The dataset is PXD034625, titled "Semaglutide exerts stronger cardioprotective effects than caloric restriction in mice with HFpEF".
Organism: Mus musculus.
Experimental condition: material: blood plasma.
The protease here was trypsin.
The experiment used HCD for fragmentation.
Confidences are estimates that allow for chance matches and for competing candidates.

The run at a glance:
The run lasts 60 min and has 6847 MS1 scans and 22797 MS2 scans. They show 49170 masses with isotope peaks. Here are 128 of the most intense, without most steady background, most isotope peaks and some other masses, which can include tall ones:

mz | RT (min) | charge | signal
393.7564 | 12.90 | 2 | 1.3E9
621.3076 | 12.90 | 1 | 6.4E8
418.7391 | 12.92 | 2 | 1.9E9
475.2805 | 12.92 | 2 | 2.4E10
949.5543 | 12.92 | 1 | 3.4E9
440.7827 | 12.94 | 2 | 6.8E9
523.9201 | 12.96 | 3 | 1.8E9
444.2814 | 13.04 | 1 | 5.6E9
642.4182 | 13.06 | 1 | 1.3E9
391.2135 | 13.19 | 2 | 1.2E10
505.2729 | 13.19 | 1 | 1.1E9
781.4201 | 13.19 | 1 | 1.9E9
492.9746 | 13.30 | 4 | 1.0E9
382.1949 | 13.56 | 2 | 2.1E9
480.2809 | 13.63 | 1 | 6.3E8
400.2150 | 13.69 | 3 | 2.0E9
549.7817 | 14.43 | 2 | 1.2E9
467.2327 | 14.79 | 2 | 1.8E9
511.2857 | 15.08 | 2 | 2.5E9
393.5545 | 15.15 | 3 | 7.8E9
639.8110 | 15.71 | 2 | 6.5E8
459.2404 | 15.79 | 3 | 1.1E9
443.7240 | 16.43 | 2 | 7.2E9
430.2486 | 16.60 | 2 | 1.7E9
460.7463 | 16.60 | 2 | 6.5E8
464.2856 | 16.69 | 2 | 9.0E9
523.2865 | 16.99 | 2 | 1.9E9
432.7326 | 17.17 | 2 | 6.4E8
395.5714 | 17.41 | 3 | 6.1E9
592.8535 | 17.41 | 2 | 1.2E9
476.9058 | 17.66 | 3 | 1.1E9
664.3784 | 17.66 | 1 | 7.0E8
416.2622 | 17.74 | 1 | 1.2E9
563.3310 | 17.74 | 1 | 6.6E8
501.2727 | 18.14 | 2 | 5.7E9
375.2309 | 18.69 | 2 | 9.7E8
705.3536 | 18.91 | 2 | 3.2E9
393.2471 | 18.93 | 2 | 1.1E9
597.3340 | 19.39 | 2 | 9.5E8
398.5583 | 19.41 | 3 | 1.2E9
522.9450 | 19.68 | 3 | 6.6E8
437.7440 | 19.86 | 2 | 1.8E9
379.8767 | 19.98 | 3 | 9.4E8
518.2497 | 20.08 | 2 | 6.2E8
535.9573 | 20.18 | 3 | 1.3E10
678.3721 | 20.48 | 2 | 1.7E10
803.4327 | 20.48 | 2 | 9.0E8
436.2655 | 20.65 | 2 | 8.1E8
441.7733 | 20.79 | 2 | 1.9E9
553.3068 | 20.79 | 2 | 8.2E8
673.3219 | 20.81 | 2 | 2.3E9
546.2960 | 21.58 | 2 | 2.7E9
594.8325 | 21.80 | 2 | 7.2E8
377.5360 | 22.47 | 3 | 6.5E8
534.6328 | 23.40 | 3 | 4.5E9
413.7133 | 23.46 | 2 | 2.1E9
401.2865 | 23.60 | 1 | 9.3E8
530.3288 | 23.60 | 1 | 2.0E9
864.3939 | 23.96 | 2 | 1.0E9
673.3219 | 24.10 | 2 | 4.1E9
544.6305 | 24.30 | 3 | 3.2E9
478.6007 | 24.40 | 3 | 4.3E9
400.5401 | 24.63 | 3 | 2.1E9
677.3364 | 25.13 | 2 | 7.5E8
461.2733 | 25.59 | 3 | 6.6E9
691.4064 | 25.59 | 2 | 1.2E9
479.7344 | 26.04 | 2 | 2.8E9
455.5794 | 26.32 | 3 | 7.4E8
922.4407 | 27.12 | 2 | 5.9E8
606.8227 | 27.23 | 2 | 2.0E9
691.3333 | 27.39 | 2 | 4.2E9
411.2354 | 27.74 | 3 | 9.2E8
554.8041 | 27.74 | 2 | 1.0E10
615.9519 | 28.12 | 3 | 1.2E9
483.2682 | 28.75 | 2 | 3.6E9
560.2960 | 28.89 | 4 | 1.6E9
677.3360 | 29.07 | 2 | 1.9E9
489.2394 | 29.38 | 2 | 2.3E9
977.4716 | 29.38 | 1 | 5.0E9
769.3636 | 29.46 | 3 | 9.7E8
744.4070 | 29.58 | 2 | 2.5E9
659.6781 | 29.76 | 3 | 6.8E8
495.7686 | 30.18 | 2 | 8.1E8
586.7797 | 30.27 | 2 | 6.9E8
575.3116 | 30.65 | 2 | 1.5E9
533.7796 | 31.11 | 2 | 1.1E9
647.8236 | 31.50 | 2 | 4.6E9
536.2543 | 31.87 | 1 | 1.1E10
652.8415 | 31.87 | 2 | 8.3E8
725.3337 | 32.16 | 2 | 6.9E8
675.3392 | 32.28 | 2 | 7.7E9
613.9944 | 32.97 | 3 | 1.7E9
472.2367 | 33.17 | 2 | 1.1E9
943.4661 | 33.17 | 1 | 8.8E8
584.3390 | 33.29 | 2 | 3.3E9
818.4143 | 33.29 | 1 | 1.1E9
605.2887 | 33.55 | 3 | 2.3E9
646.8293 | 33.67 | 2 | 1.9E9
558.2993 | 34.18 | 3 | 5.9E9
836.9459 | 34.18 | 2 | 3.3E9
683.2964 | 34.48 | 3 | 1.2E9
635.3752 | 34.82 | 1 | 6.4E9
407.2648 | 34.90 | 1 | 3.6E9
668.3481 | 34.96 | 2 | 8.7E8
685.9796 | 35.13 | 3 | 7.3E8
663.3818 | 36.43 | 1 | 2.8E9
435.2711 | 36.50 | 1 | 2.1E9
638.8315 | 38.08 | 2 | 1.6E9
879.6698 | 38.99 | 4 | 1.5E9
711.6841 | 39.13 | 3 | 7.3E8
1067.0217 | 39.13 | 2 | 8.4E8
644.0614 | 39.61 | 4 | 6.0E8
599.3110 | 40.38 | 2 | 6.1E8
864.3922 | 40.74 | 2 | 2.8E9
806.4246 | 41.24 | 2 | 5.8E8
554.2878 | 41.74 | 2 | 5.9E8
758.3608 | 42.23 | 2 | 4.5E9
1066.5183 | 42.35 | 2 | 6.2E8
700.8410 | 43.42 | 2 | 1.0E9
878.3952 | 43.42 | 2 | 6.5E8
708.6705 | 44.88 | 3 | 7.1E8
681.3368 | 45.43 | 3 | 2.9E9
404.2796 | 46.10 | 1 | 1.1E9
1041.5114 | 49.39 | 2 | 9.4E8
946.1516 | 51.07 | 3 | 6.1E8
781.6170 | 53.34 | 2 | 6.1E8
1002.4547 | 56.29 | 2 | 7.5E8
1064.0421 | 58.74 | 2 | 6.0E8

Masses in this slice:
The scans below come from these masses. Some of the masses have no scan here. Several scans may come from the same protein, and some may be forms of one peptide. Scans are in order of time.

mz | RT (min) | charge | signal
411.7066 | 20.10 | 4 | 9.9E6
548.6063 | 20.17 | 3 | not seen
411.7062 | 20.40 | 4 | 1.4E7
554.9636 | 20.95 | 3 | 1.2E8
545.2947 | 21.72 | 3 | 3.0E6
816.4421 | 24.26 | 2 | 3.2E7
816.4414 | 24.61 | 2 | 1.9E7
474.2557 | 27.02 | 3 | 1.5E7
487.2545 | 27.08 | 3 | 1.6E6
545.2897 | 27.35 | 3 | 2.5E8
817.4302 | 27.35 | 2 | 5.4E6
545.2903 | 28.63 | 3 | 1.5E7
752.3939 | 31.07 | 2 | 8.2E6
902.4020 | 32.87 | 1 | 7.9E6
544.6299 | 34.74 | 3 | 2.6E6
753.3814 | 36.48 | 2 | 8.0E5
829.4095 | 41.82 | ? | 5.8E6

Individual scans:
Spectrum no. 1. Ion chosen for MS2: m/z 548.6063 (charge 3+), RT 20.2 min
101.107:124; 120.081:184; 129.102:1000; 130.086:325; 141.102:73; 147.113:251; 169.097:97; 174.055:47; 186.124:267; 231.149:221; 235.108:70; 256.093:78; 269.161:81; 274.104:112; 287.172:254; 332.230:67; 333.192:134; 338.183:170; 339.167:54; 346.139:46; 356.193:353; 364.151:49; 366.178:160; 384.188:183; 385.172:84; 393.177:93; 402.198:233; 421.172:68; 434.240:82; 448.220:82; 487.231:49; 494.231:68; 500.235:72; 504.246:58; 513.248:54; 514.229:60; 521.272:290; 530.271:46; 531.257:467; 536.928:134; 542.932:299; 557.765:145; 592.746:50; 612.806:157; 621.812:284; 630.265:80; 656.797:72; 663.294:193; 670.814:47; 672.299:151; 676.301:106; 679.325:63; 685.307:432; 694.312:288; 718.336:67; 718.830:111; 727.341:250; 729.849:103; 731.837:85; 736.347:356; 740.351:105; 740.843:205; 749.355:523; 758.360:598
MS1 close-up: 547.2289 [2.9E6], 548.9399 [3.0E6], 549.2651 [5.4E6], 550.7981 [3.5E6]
First choice: KGTDFQLNQLEGKK with a calcium ion in place of two protons (+37.947 Da); the site is not settled
Confidence: very likely
Close rivals: none in contention
From: Serotransferrin (Tf, Q921I1)
What each peak is:
101.107,a1
120.081,imm. F
129.102,y1-H2O
130.086,y1-NH3
147.113,y1
169.097,b2-NH3
186.124,b2
256.093,GTD-H2O internal
269.161,b3-H2O
274.104,GTD internal
287.172,b3
332.230,y3
339.167,b6(2+)
346.139,TDF-H2O internal
356.193,QLN internal
364.151,TDF internal
384.188,b4-H2O
385.172,b4-NH3
402.198,b4
421.172,GTDF internal
504.246,DFQL internal
531.257,b5-H2O
542.932,p-NH3(3+)
612.806,y10-H2O(2+)
621.812,y10(2+)
656.797,b11(2+)
670.814,y11-NH3(2+)
676.301,b12-H2O(2+)
679.325,y11(2+)
685.307,b12(2+)
729.849,y12(2+)
740.843,b13-NH3(2+)
749.355,b13(2+)
758.360,y13(2+)

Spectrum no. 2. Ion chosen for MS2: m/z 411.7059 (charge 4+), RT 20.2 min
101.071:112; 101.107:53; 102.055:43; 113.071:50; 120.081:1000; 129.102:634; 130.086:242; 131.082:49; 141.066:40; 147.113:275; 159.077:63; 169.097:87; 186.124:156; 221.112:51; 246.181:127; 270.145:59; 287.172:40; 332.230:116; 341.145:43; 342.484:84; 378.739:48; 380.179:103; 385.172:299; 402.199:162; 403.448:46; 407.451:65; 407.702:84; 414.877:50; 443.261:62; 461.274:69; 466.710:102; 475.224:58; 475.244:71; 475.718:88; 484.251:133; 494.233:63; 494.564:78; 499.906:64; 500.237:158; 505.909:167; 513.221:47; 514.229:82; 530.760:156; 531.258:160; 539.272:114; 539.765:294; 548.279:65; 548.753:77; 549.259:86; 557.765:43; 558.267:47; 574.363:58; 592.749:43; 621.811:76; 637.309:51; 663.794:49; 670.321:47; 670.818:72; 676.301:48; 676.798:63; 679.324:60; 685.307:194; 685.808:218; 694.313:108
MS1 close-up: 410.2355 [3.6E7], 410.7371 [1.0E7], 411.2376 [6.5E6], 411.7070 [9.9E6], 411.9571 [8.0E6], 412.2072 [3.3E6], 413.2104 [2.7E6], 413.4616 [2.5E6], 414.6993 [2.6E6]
Same neutral mass and time as scan 1, whose b2, b3, b4, b12(2+), y3, y10(2+) and y11(2+) are here too. So this is probably the same peptide, although on its own this scan gives no match.
First choice: no peptide assigned

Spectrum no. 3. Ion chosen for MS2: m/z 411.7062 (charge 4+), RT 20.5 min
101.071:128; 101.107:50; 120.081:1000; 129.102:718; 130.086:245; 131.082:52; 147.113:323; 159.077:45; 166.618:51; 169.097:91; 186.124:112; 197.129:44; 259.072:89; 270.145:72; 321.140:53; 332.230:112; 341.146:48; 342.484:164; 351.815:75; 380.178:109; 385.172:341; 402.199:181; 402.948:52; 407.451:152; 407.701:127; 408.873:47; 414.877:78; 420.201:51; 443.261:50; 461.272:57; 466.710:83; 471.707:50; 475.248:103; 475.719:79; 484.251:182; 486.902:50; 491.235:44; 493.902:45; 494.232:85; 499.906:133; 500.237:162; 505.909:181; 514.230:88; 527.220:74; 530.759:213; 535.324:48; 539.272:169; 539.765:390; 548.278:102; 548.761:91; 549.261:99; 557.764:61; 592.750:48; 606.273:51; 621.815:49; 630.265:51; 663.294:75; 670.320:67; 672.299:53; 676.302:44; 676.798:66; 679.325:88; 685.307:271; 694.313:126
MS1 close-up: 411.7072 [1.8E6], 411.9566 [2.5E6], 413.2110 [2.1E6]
Same neutral mass and time as scan 1, whose b2, b4, b12(2+), y3, y10(2+) and y11(2+) are here too. So it is probably the same peptide, though this scan can't settle it alone.
First choice: no peptide assigned

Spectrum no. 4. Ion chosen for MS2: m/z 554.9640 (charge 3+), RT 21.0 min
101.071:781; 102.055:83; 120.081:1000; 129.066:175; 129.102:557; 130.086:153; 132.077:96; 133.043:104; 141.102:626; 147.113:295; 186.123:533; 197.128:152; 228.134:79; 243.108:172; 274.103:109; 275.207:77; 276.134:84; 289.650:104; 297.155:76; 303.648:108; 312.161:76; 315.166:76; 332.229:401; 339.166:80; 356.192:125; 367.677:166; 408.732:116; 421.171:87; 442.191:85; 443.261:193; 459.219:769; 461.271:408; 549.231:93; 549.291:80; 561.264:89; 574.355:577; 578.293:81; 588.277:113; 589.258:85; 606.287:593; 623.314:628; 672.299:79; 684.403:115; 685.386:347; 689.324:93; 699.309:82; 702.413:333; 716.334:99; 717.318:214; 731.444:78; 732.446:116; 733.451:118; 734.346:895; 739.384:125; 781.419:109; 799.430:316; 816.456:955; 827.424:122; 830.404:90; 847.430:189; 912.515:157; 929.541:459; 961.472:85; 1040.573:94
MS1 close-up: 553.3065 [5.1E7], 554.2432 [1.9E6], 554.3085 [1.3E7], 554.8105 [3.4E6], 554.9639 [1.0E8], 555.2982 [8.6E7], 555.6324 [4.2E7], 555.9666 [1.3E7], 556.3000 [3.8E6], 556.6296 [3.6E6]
Compared with scan 1, this peptide measures about 19.07 Da heavier. The peaks in common include that scan's y1 and y3. Shifted by that mass, divided by the ion's charge: scan 1's y12(2+) to 739.384 (y13(2+) here).
First choice: [Carbamidomethyl]-KGTDFQLNQLEGKK
Confidence: toss-up
Close rivals: K[Carbamidomethyl]GTDFQLNQLEGKK (long shot)
From: Serotransferrin (Tf, Q921I1), if the peptide is right
What each peak is under the best match:
101.071,imm. Q
102.055,imm. E
120.081,imm. F
129.102,y1-H2O
130.086,y1-NH3
147.113,y1
186.123,b1
228.134,LN internal
243.108,NQ internal
274.103,GTD internal
275.207,y2
276.134,FQ internal
297.155,EGK-H2O internal
303.648,b5(2+)
315.166,EGK internal
332.229,y3
356.192,QLN internal
367.677,b6(2+)
408.732,y7(2+)
421.171,GTDF internal
442.191,b4-NH3
443.261,y4-H2O
459.219,b4
461.271,y4
549.291,p-NH3(3+)
574.355,y5
578.293,a5
588.277,b5-H2O
589.258,b5-NH3
606.287,b5
684.403,y6-H2O
685.386,y6-NH3
702.413,y6
716.334,b6-H2O
717.318,b6-NH3
734.346,b6
739.384,y13(2+)
799.430,y7-NH3
816.456,y7
830.404,b7-NH3
847.430,b7
912.515,y8-NH3
929.541,y8
961.472,b8
1040.573,y9-NH3

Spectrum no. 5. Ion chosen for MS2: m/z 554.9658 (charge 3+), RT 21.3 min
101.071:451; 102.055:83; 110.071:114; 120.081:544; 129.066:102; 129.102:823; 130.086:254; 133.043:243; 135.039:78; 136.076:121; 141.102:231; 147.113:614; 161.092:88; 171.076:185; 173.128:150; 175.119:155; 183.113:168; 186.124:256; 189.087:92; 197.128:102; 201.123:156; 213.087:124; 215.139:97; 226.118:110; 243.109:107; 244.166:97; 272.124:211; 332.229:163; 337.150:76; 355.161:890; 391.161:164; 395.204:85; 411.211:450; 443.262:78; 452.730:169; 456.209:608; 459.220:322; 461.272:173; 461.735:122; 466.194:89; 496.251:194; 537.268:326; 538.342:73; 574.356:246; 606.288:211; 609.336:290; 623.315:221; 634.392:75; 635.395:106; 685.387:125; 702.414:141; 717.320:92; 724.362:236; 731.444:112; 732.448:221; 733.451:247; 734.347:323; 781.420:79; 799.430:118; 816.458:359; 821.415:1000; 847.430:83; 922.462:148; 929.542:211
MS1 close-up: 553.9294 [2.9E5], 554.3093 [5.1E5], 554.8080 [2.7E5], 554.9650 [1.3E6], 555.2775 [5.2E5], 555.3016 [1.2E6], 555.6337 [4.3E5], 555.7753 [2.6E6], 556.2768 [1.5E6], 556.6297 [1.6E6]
First choice: K[Carbamidomethyl]GTDFQLNQLEGKK
Confidence: toss-up
Close rivals: [Carbamidomethyl]-KGTDFQLNQLEGKK (long shot)
From: Serotransferrin (Tf, Q921I1), if the peptide is right
What each peak is under the best match:
101.071,imm. Q
102.055,imm. E
120.081,imm. F
129.102,y1-H2O
130.086,y1-NH3
147.113,y1
226.118,b2-NH3
332.229,y3
391.161,DFQ internal
443.262,y4-H2O
459.220,b4
461.272,y4
574.356,y5
606.288,b5
685.387,y6-NH3
702.414,y6
717.320,b6-NH3
734.347,b6
799.430,y7-NH3
816.458,y7
847.430,b7
929.542,y8

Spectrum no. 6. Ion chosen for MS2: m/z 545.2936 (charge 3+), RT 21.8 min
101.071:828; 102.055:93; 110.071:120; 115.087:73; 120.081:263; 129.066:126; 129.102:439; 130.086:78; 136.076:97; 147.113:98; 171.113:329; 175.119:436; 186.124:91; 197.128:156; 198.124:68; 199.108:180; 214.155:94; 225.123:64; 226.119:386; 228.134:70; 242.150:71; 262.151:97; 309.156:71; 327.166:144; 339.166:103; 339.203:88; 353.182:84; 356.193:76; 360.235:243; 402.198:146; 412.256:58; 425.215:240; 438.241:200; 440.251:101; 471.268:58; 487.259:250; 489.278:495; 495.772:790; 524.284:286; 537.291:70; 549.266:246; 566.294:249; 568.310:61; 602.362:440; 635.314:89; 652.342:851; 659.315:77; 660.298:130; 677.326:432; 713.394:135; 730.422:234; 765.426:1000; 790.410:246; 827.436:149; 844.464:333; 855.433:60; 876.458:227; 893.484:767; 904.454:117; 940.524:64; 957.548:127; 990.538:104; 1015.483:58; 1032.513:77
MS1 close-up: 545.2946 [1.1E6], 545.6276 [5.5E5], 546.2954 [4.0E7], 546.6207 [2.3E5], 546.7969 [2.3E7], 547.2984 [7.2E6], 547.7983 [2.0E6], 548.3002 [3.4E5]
Relative to scan 1, the neutral mass is about 9.94 Da lighter. Shared peaks include scan 1's b2, b4, b6(2+) and y1.
First choice: KGTDFQLNQLEGK[Formyl]K
Confidence: very likely
Close rivals: none in contention
From: Serotransferrin (Tf, Q921I1)
What each peak is:
101.071,imm. Q
102.055,imm. E
120.081,imm. F
129.102,y1-H2O
130.086,y1-NH3
147.113,y1
186.124,b2
339.166,b6(2+)
356.193,QLN internal
402.198,b4
549.266,b5
659.315,b6-H2O
660.298,b6-NH3
677.326,b6
790.410,b7
876.458,a8
904.454,b8
1015.483,b9-NH3
1032.513,b9

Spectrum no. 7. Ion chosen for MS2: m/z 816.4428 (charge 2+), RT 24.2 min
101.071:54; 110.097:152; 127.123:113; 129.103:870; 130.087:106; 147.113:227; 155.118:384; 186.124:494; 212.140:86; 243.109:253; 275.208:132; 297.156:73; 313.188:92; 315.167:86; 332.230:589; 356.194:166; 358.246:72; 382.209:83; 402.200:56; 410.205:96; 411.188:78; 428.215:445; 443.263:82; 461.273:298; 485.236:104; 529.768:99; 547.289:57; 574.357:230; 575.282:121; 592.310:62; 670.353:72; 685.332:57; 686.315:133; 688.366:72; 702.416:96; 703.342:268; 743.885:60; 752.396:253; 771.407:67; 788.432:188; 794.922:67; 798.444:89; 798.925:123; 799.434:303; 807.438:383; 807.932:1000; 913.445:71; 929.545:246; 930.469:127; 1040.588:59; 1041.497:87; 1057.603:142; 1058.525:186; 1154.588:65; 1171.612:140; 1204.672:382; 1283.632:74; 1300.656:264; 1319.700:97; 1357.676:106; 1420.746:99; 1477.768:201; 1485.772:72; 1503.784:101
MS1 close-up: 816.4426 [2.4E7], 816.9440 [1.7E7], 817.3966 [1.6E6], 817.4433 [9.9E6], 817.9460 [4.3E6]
First choice: [Delta:H(2)C(2)]-KGTDFQLNQLEGKK
Confidence: very likely
Close rivals: none in contention
From: Serotransferrin (Tf, Q921I1)
What each peak is:
101.071,imm. Q
127.123,a1
129.103,y1-H2O
130.087,y1-NH3
147.113,y1
155.118,b1
186.124,GK internal
212.140,b2
243.109,NQ internal
275.208,y2
297.156,EGK-H2O internal
313.188,b3
315.167,EGK internal
332.230,y3
356.194,QLN internal
410.205,b4-H2O
411.188,b4-NH3
428.215,b4
443.263,y4-H2O
461.273,y4
485.236,NQLE internal
529.768,b9(2+)
547.289,a5
574.357,y5
575.282,b5
685.332,b6-H2O
686.315,b6-NH3
702.416,y6
703.342,b6
798.444,y7-H2O
799.434,y7-NH3
807.438,p-H2O(2+)
807.932,p-NH3(2+)
913.445,b8-NH3
929.545,y8
930.469,b8
1041.497,b9-NH3
1057.603,y9
1058.525,b9
1154.588,b10-NH3
1171.612,b10
1204.672,y10
1283.632,b11-NH3
1300.656,b11
1319.700,y11
1357.676,b12
1420.746,y12
1477.768,y13
1485.772,b13

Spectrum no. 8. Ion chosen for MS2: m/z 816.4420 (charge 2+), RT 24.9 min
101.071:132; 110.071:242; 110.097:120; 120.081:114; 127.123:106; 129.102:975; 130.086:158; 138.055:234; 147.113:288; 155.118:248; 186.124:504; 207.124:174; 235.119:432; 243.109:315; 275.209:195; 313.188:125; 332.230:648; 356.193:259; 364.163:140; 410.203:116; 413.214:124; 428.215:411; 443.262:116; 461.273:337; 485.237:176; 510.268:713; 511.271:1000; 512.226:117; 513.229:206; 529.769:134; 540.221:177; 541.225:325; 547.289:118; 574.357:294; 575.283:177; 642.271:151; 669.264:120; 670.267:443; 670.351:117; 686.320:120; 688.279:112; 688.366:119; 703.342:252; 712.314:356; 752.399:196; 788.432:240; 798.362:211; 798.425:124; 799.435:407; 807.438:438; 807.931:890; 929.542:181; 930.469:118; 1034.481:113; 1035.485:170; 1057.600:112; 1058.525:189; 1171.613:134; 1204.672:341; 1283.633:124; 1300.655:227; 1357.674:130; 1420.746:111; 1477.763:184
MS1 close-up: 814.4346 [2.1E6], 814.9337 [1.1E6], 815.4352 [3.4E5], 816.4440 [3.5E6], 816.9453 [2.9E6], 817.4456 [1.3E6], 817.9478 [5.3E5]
Same precursor as scan 7. The peaks in common include that scan's y3, y4, y5, y8, y9, y10, y12 and y13.
First choice: [Delta:H(2)C(2)]-KGTDFQLNQLEGKK
Confidence: very likely
Close rivals: none in contention
From: Serotransferrin (Tf, Q921I1)
What each peak is:
101.071,imm. Q
120.081,imm. F
127.123,a1
129.102,y1-H2O
130.086,y1-NH3
147.113,y1
155.118,b1
186.124,GK internal
243.109,NQ internal
275.209,y2
313.188,b3
332.230,y3
356.193,QLN internal
410.203,b4-H2O
428.215,b4
443.262,y4-H2O
461.273,y4
485.237,NQLE internal
529.769,b9(2+)
547.289,a5
574.357,y5
575.283,b5
686.320,b6-NH3
703.342,b6
799.435,y7-NH3
807.438,p-H2O(2+)
807.931,p-NH3(2+)
929.542,y8
930.469,b8
1057.600,y9
1058.525,b9
1171.613,b10
1204.672,y10
1283.633,b11-NH3
1300.655,b11
1357.674,b12
1420.746,y12
1477.763,y13

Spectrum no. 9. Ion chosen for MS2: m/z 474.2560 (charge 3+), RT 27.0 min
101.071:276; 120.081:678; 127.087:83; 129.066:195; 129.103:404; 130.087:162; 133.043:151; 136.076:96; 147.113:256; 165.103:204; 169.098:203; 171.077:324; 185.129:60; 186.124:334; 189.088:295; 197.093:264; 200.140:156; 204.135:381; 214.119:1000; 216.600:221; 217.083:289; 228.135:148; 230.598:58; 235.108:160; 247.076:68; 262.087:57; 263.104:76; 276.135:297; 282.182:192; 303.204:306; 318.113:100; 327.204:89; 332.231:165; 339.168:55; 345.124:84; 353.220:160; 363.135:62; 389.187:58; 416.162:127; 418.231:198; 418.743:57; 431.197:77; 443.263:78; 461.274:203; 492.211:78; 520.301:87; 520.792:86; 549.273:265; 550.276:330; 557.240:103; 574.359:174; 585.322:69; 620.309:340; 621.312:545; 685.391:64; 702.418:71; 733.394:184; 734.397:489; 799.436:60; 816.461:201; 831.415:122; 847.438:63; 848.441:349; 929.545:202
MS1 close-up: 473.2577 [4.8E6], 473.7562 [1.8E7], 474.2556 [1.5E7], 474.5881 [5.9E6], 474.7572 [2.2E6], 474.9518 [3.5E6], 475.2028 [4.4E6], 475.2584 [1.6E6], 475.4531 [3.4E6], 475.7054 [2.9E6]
Compared with scan 8, the neutral mass is about 211.12 Da lighter. Shared peaks include that scan's y1, y3, y4, y5 and y8. Shifted by that mass: scan 8's b6 to 492.211 (b4 here).
First choice: TDFQLNQLEGKK
Confidence: very likely
Close rivals: none in contention
From: Serotransferrin (Tf, Q921I1)
What each peak is:
101.071,imm. Q
120.081,imm. F
129.103,y1-H2O
130.087,y1-NH3
147.113,y1
189.088,a2
217.083,b2
332.231,y3
443.263,y4-H2O
461.274,y4
492.211,b4
520.301,y9-H2O(2+)
520.792,y9-NH3(2+)
574.359,y5
685.391,y6-NH3
702.418,y6
799.436,y7-NH3
816.461,y7
929.545,y8

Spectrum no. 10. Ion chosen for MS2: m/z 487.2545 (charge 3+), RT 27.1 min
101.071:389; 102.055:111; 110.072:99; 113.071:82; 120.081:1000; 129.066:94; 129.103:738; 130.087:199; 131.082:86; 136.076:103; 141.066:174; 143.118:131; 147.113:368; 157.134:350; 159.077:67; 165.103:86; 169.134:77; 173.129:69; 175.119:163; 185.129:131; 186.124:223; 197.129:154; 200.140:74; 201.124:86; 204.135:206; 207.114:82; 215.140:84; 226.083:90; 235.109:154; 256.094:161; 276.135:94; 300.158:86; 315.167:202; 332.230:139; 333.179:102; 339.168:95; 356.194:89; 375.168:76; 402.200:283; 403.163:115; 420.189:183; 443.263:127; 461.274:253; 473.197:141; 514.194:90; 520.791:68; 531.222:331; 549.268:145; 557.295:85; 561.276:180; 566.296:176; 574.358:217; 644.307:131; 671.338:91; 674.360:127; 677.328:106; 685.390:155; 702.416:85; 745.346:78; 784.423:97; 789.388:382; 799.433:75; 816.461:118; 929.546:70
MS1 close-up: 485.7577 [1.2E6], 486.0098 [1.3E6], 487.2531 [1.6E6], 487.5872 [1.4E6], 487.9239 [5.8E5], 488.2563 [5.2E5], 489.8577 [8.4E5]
Relative to scan 9, the neutral mass is about 39.00 Da heavier. Shared peaks include that scan's y1, y3, y4, y5, y6, y7 and y8.
First choice: GTD[Dehydrated]FQLNQLEGKK
Confidence: likely
Close rivals: GT[Dehydrated]DFQLNQLEGKK (long shot)
From: Serotransferrin (Tf, Q921I1)
What each peak is under the best match:
101.071,imm. Q
102.055,imm. E
120.081,imm. F
129.103,y1-H2O
130.087,y1-NH3
131.082,a2
141.066,b2-H2O
147.113,y1
159.077,b2
256.094,b3
300.158,LEG internal
315.167,EGK internal
332.230,y3
356.194,QLN internal
375.168,a4
403.163,b4
443.263,y4-H2O
461.274,y4
514.194,b5-NH3
520.791,y9-NH3(2+)
531.222,b5
574.358,y5
644.307,b6
685.390,y6-NH3
702.416,y6
799.433,y7-NH3
816.461,y7
929.546,y8

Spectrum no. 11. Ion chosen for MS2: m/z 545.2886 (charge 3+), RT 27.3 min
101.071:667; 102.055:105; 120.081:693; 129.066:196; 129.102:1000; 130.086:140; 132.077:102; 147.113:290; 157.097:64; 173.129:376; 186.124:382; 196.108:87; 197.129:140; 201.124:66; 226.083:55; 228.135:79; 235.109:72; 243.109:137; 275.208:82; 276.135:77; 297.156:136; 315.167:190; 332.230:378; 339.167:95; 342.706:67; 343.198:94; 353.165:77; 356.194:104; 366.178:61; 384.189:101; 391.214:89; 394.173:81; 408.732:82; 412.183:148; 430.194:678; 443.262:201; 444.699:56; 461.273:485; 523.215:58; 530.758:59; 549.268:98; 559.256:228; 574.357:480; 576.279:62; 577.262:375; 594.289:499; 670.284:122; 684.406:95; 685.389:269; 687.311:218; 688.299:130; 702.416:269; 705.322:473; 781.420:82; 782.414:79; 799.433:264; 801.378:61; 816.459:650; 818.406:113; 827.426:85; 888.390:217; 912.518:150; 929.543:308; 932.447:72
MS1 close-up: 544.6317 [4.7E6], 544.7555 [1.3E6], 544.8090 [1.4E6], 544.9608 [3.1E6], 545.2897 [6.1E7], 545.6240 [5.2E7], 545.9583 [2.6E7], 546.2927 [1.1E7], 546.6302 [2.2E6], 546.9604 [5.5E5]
Against scan 7, this peptide measures about 1.97 Da heavier. Recurring here: that scan's y1, y2, y3, y4, y5, y6 and y8. Moved by the same mass: scan 7's b3 to 315.167, b4 to 430.194, b5 to 577.262, b6 to 705.322, b8 to 932.447.
First choice: [Formyl]-KGTDFQLNQLEGKK
Confidence: very likely
Close rivals: none in contention
From: Serotransferrin (Tf, Q921I1)
What each peak is:
101.071,imm. Q
102.055,imm. E
120.081,imm. F
129.102,a1
130.086,y1-NH3
147.113,y1
157.097,b1
186.124,a2
196.108,b2-H2O
228.135,LN internal
243.109,NQ internal
275.208,y2
276.135,FQ internal
297.156,b3-H2O
315.167,b3
332.230,y3
342.706,y6-H2O(2+)
343.198,y6-NH3(2+)
353.165,b6(2+)
356.194,QLN internal
408.732,y7(2+)
412.183,b4-H2O
430.194,b4
443.262,y4-H2O
461.273,y4
530.758,b9(2+)
549.268,a5
559.256,b5-H2O
574.357,y5
577.262,b5
684.406,y6-H2O
685.389,y6-NH3
687.311,b6-H2O
688.299,b6-NH3
702.416,y6
705.322,b6
799.433,y7-NH3
801.378,b7-NH3
816.459,y7
818.406,b7
912.518,y8-NH3
929.543,y8
932.447,b8

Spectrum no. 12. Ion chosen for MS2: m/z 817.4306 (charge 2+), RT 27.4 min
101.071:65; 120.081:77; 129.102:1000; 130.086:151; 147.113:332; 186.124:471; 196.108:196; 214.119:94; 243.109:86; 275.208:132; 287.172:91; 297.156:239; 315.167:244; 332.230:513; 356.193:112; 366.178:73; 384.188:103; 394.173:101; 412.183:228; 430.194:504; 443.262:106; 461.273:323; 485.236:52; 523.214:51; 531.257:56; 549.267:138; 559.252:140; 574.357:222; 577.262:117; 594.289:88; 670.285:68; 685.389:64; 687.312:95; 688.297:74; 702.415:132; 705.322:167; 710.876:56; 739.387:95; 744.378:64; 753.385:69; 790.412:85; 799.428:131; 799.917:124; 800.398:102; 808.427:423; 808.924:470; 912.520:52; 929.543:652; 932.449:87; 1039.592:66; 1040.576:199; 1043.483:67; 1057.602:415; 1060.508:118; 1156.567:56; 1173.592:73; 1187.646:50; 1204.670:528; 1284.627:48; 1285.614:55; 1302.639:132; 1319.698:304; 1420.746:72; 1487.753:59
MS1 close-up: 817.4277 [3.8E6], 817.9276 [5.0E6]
Same neutral mass as scan 11, in a different charge state and at about the same time. The peaks in common include scan 11's b8, y1, y2, y3, y4, y5, y6 and y8.
First choice: [Formyl]-KGTDFQLNQLEGKK
Confidence: very likely
Close rivals: none in contention
From: Serotransferrin (Tf, Q921I1)
What each peak is:
101.071,imm. Q
120.081,imm. F
129.102,a1
130.086,y1-NH3
147.113,y1
186.124,a2
196.108,b2-H2O
214.119,b2
243.109,NQ internal
275.208,y2
287.172,a3
297.156,b3-H2O
315.167,b3
332.230,y3
356.193,QLN internal
412.183,b4-H2O
430.194,b4
443.262,y4-H2O
461.273,y4
485.236,NQLE internal
549.267,a5
559.252,b5-H2O
574.357,y5
577.262,b5
685.389,y6-NH3
687.312,b6-H2O
688.297,b6-NH3
702.415,y6
705.322,b6
710.876,y12(2+)
739.387,y13(2+)
744.378,b13(2+)
799.428,y7-NH3
800.398,b7-H2O
808.427,p-H2O(2+)
808.924,p-NH3(2+)
912.520,y8-NH3
929.543,y8
932.449,b8
1039.592,y9-H2O
1040.576,y9-NH3
1043.483,b9-NH3
1057.602,y9
1060.508,b9
1156.567,b10-NH3
1173.592,b10
1187.646,y10-NH3
1204.670,y10
1284.627,b11-H2O
1285.614,b11-NH3
1302.639,b11
1319.698,y11
1420.746,y12
1487.753,b13

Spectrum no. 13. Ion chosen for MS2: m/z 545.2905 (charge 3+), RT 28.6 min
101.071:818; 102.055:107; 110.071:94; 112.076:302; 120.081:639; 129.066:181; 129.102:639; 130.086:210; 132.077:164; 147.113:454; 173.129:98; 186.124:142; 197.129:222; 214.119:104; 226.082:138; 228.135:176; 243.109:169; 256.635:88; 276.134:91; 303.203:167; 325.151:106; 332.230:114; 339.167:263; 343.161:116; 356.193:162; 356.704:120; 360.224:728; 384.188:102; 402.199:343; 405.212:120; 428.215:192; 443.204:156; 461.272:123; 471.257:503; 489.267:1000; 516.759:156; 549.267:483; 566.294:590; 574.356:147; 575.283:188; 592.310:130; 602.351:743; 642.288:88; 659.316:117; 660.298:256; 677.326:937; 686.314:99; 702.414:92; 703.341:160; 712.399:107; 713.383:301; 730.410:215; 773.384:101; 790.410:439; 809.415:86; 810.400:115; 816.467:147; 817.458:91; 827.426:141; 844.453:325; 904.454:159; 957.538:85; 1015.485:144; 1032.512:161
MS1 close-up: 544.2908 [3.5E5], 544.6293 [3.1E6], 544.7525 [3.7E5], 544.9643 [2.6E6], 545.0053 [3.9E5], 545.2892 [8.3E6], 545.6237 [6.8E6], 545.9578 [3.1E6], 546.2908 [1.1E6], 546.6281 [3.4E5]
The same precursor as scan 6, but 7 min later. Shared peaks include scan 6's b4, b5, b6, b6(2+), b7, b8, b9 and y1.
First choice: KGTDFQLNQLEGK[Formyl]K
Confidence: very likely
Close rivals: none in contention
From: Serotransferrin (Tf, Q921I1)
What each peak is:
101.071,imm. Q
102.055,imm. E
120.081,imm. F
129.102,y1-H2O
130.086,y1-NH3
147.113,y1
186.124,b2
214.119,GK[Formyl] internal
228.135,LN internal
243.109,NQ internal
276.134,FQ internal
303.203,y2
325.151,EGK[Formyl]-H2O internal
339.167,b6(2+)
343.161,EGK[Formyl] internal
356.193,QLN internal
356.704,y6-H2O(2+)
360.224,y3
384.188,b4-H2O
402.199,b4
428.215,QLEG internal
471.257,y4-H2O
489.267,y4
516.759,b9(2+)
549.267,b5
602.351,y5
659.316,b6-H2O
660.298,b6-NH3
677.326,b6
712.399,y6-H2O
713.383,y6-NH3
730.410,y6
773.384,b7-NH3
790.410,b7
827.426,y7-NH3
844.453,y7
904.454,b8
957.538,y8
1015.485,b9-NH3
1032.512,b9

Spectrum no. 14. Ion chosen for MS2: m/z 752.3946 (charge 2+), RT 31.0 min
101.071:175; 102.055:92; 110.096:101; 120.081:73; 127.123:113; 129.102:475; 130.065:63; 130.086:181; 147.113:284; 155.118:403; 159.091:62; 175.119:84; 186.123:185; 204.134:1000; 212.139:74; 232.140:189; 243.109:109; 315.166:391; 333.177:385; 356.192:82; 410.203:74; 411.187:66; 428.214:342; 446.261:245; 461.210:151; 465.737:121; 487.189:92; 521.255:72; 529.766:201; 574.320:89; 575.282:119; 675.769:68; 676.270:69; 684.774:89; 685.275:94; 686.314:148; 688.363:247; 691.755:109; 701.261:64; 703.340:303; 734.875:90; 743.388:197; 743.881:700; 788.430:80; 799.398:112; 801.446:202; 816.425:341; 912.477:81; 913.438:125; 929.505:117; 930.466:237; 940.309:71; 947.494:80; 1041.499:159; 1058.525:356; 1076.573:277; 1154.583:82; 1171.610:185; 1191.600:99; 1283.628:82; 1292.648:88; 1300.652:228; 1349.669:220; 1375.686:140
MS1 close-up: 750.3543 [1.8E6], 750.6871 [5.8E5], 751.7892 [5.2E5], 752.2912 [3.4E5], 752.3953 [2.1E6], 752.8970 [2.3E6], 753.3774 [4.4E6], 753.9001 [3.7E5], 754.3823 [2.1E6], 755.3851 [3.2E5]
Against scan 8, the neutral mass is about 128.09 Da lighter. Recurring here: that scan's b5, b6, b8, b9, b9(2+), b10, b11 and y1. Moved by the same mass: that scan's y3 to 204.134 (y2 here), y4 to 333.177 (y3 here), y5 to 446.261 (y4 here), y8 to 801.446 (y7 here), y9 to 929.505 (y8 here).
First choice: [Delta:H(2)C(2)]-KGTDFQLNQLEGK
Confidence: very likely
Close rivals: none in contention
From: Serotransferrin (Tf, Q921I1)
What each peak is:
101.071,imm. Q
102.055,imm. E
120.081,imm. F
127.123,a1
129.102,y1-H2O
130.086,y1-NH3
147.113,y1
155.118,b1
186.123,y2-H2O
204.134,y2
212.139,b2
243.109,NQ internal
315.166,y3-H2O
333.177,y3
356.192,QLN internal
410.203,b4-H2O
411.187,b4-NH3
428.214,b4
446.261,y4
465.737,b8(2+)
521.255,b9-NH3(2+)
529.766,b9(2+)
574.320,y5
575.282,b5
686.314,b6-NH3
688.363,y6
703.340,b6
743.388,p-H2O(2+)
743.881,p-NH3(2+)
788.430,a7
799.398,b7-NH3
801.446,y7
816.425,b7
912.477,y8-NH3
913.438,b8-NH3
929.505,y8
930.466,b8
1041.499,b9-NH3
1058.525,b9
1076.573,y9
1154.583,b10-NH3
1171.610,b10
1191.600,y10
1283.628,b11-NH3
1292.648,y11
1300.652,b11
1349.669,y12

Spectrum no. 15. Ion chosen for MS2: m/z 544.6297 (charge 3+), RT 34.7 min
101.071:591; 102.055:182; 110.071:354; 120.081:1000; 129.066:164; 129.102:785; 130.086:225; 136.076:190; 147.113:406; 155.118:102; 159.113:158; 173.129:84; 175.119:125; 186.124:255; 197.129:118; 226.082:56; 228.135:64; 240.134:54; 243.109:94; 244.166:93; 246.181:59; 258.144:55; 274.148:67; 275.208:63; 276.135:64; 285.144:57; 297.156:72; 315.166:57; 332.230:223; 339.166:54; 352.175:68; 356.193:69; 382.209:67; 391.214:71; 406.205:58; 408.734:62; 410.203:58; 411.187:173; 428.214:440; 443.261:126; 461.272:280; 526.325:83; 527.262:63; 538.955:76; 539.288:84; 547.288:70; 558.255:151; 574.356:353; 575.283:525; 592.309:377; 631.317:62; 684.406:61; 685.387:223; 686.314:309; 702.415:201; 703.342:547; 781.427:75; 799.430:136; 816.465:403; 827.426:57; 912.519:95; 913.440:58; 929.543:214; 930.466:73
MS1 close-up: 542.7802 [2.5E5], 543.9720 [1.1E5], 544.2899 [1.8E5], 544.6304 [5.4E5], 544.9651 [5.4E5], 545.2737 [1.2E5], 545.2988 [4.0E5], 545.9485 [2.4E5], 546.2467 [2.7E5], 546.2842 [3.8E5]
Same neutral mass as scan 8, in a different charge state, but 10 min later. The peaks in common include scan 8's b6, b8, y1, y2, y3, y4, y5 and y8.
First choice: [Delta:H(2)C(2)]-KGTDFQLNQLEGKK
Confidence: very likely
Close rivals: none in contention
From: Serotransferrin (Tf, Q921I1)
What each peak is:
101.071,imm. Q
102.055,imm. E
120.081,imm. F
129.102,y1-H2O
130.086,y1-NH3
147.113,y1
155.118,b1
186.124,GK internal
228.135,LN internal
243.109,NQ internal
275.208,y2
276.135,FQ internal
297.156,EGK-H2O internal
315.166,EGK internal
332.230,y3
352.175,b6(2+)
356.193,QLN internal
408.734,y7(2+)
410.203,b4-H2O
411.187,b4-NH3
428.214,b4
443.261,y4-H2O
461.272,y4
538.955,p-NH3(3+)
539.288,p-NH3(3+)+i
547.288,a5
558.255,b5-NH3
574.356,y5
575.283,b5
684.406,y6-H2O
685.387,y6-NH3
686.314,b6-NH3
702.415,y6
703.342,b6
799.430,y7-NH3
816.465,y7
912.519,y8-NH3
913.440,b8-NH3
929.543,y8
930.466,b8

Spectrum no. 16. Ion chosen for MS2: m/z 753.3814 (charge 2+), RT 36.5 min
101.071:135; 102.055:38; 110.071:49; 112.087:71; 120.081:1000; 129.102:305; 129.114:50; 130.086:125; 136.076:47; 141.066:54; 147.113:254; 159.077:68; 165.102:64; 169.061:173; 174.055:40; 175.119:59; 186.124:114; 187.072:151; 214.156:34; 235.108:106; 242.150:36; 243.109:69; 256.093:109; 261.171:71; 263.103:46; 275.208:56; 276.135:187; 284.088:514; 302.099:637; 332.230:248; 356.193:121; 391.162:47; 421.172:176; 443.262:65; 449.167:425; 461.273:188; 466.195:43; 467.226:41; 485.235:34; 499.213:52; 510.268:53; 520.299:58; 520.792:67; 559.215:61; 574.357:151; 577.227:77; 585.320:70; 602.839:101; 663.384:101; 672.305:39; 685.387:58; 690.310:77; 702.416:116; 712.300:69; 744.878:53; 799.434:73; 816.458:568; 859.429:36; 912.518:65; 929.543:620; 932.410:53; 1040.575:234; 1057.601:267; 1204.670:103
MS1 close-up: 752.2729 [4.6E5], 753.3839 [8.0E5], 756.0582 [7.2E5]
Compared with scan 11, this peptide measures about 128.10 Da lighter. The peaks in common include scan 11's y1, y2, y3, y4, y5, y6, y7 and y8. Shifted by that mass: that scan's b3 to 187.072 (b2 here), b4 to 302.099 (b3 here), b5 to 449.167 (b4 here), b6 to 577.227 (b5 here), b7 to 690.310 (b6 here).
First choice: [Formyl]-GTDFQLNQLEGKK
Confidence: very likely
Close rivals: none in contention
From: Serotransferrin (Tf, Q921I1)
What each peak is:
101.071,imm. Q
102.055,imm. E
120.081,imm. F
129.102,y1-H2O
130.086,y1-NH3
147.113,y1
159.077,a2
169.061,b2-H2O
186.124,GK internal
187.072,b2
214.156,QL-CO internal
235.108,DF-CO internal
242.150,QL internal
243.109,NQ internal
263.103,DF internal
275.208,y2
276.135,FQ internal
284.088,b3-H2O
302.099,b3
332.230,y3
356.193,QLN internal
391.162,DFQ internal
421.172,a4
443.262,y4-H2O
449.167,b4
461.273,y4
485.235,NQLE internal
520.299,y9-H2O(2+)
520.792,y9-NH3(2+)
559.215,b5-H2O
574.357,y5
577.227,b5
602.839,y10(2+)
672.305,b6-H2O
685.387,y6-NH3
690.310,b6
702.416,y6
744.878,p-NH3(2+)
799.434,y7-NH3
816.458,y7
912.518,y8-NH3
929.543,y8
932.410,b8
1040.575,y9-NH3
1057.601,y9
1204.670,y10

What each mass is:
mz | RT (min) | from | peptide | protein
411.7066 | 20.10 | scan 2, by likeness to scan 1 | KGTDFQLNQLEGKK with a calcium ion in place of two protons (+37.947 Da); the site is not settled | Tf
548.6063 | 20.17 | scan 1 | KGTDFQLNQLEGKK with a calcium ion in place of two protons (+37.947 Da); the site is not settled | Tf
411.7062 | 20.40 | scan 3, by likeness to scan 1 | KGTDFQLNQLEGKK with a calcium ion in place of two protons (+37.947 Da); the site is not settled | Tf
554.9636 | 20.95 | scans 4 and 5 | [Carbamidomethyl]-KGTDFQLNQLEGKK (uncertain) | Tf, if the peptide is right
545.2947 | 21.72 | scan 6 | KGTDFQLNQLEGK[Formyl]K | Tf
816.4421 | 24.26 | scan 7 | [Delta:H(2)C(2)]-KGTDFQLNQLEGKK | Tf
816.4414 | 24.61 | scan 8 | [Delta:H(2)C(2)]-KGTDFQLNQLEGKK | Tf
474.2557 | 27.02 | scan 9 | TDFQLNQLEGKK | Tf
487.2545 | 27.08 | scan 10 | GTD[Dehydrated]FQLNQLEGKK (site uncertain) | Tf
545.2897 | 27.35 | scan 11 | [Formyl]-KGTDFQLNQLEGKK | Tf
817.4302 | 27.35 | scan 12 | [Formyl]-KGTDFQLNQLEGKK | Tf
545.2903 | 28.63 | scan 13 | KGTDFQLNQLEGK[Formyl]K | Tf
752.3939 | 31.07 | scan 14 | [Delta:H(2)C(2)]-KGTDFQLNQLEGK | Tf
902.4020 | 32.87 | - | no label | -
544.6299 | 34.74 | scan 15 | [Delta:H(2)C(2)]-KGTDFQLNQLEGKK | Tf
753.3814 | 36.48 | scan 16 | [Formyl]-GTDFQLNQLEGKK | Tf
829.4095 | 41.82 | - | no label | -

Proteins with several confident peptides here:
- Scans 1, 6, 7, 8, 9, 10, 11, 12, 13, 14, 15 and 16: 4 peptides of Serotransferrin (Tf, Q921I1). These scans cover residues 122-135 of its 697 residues. Scans 4 and 5 may belong here too.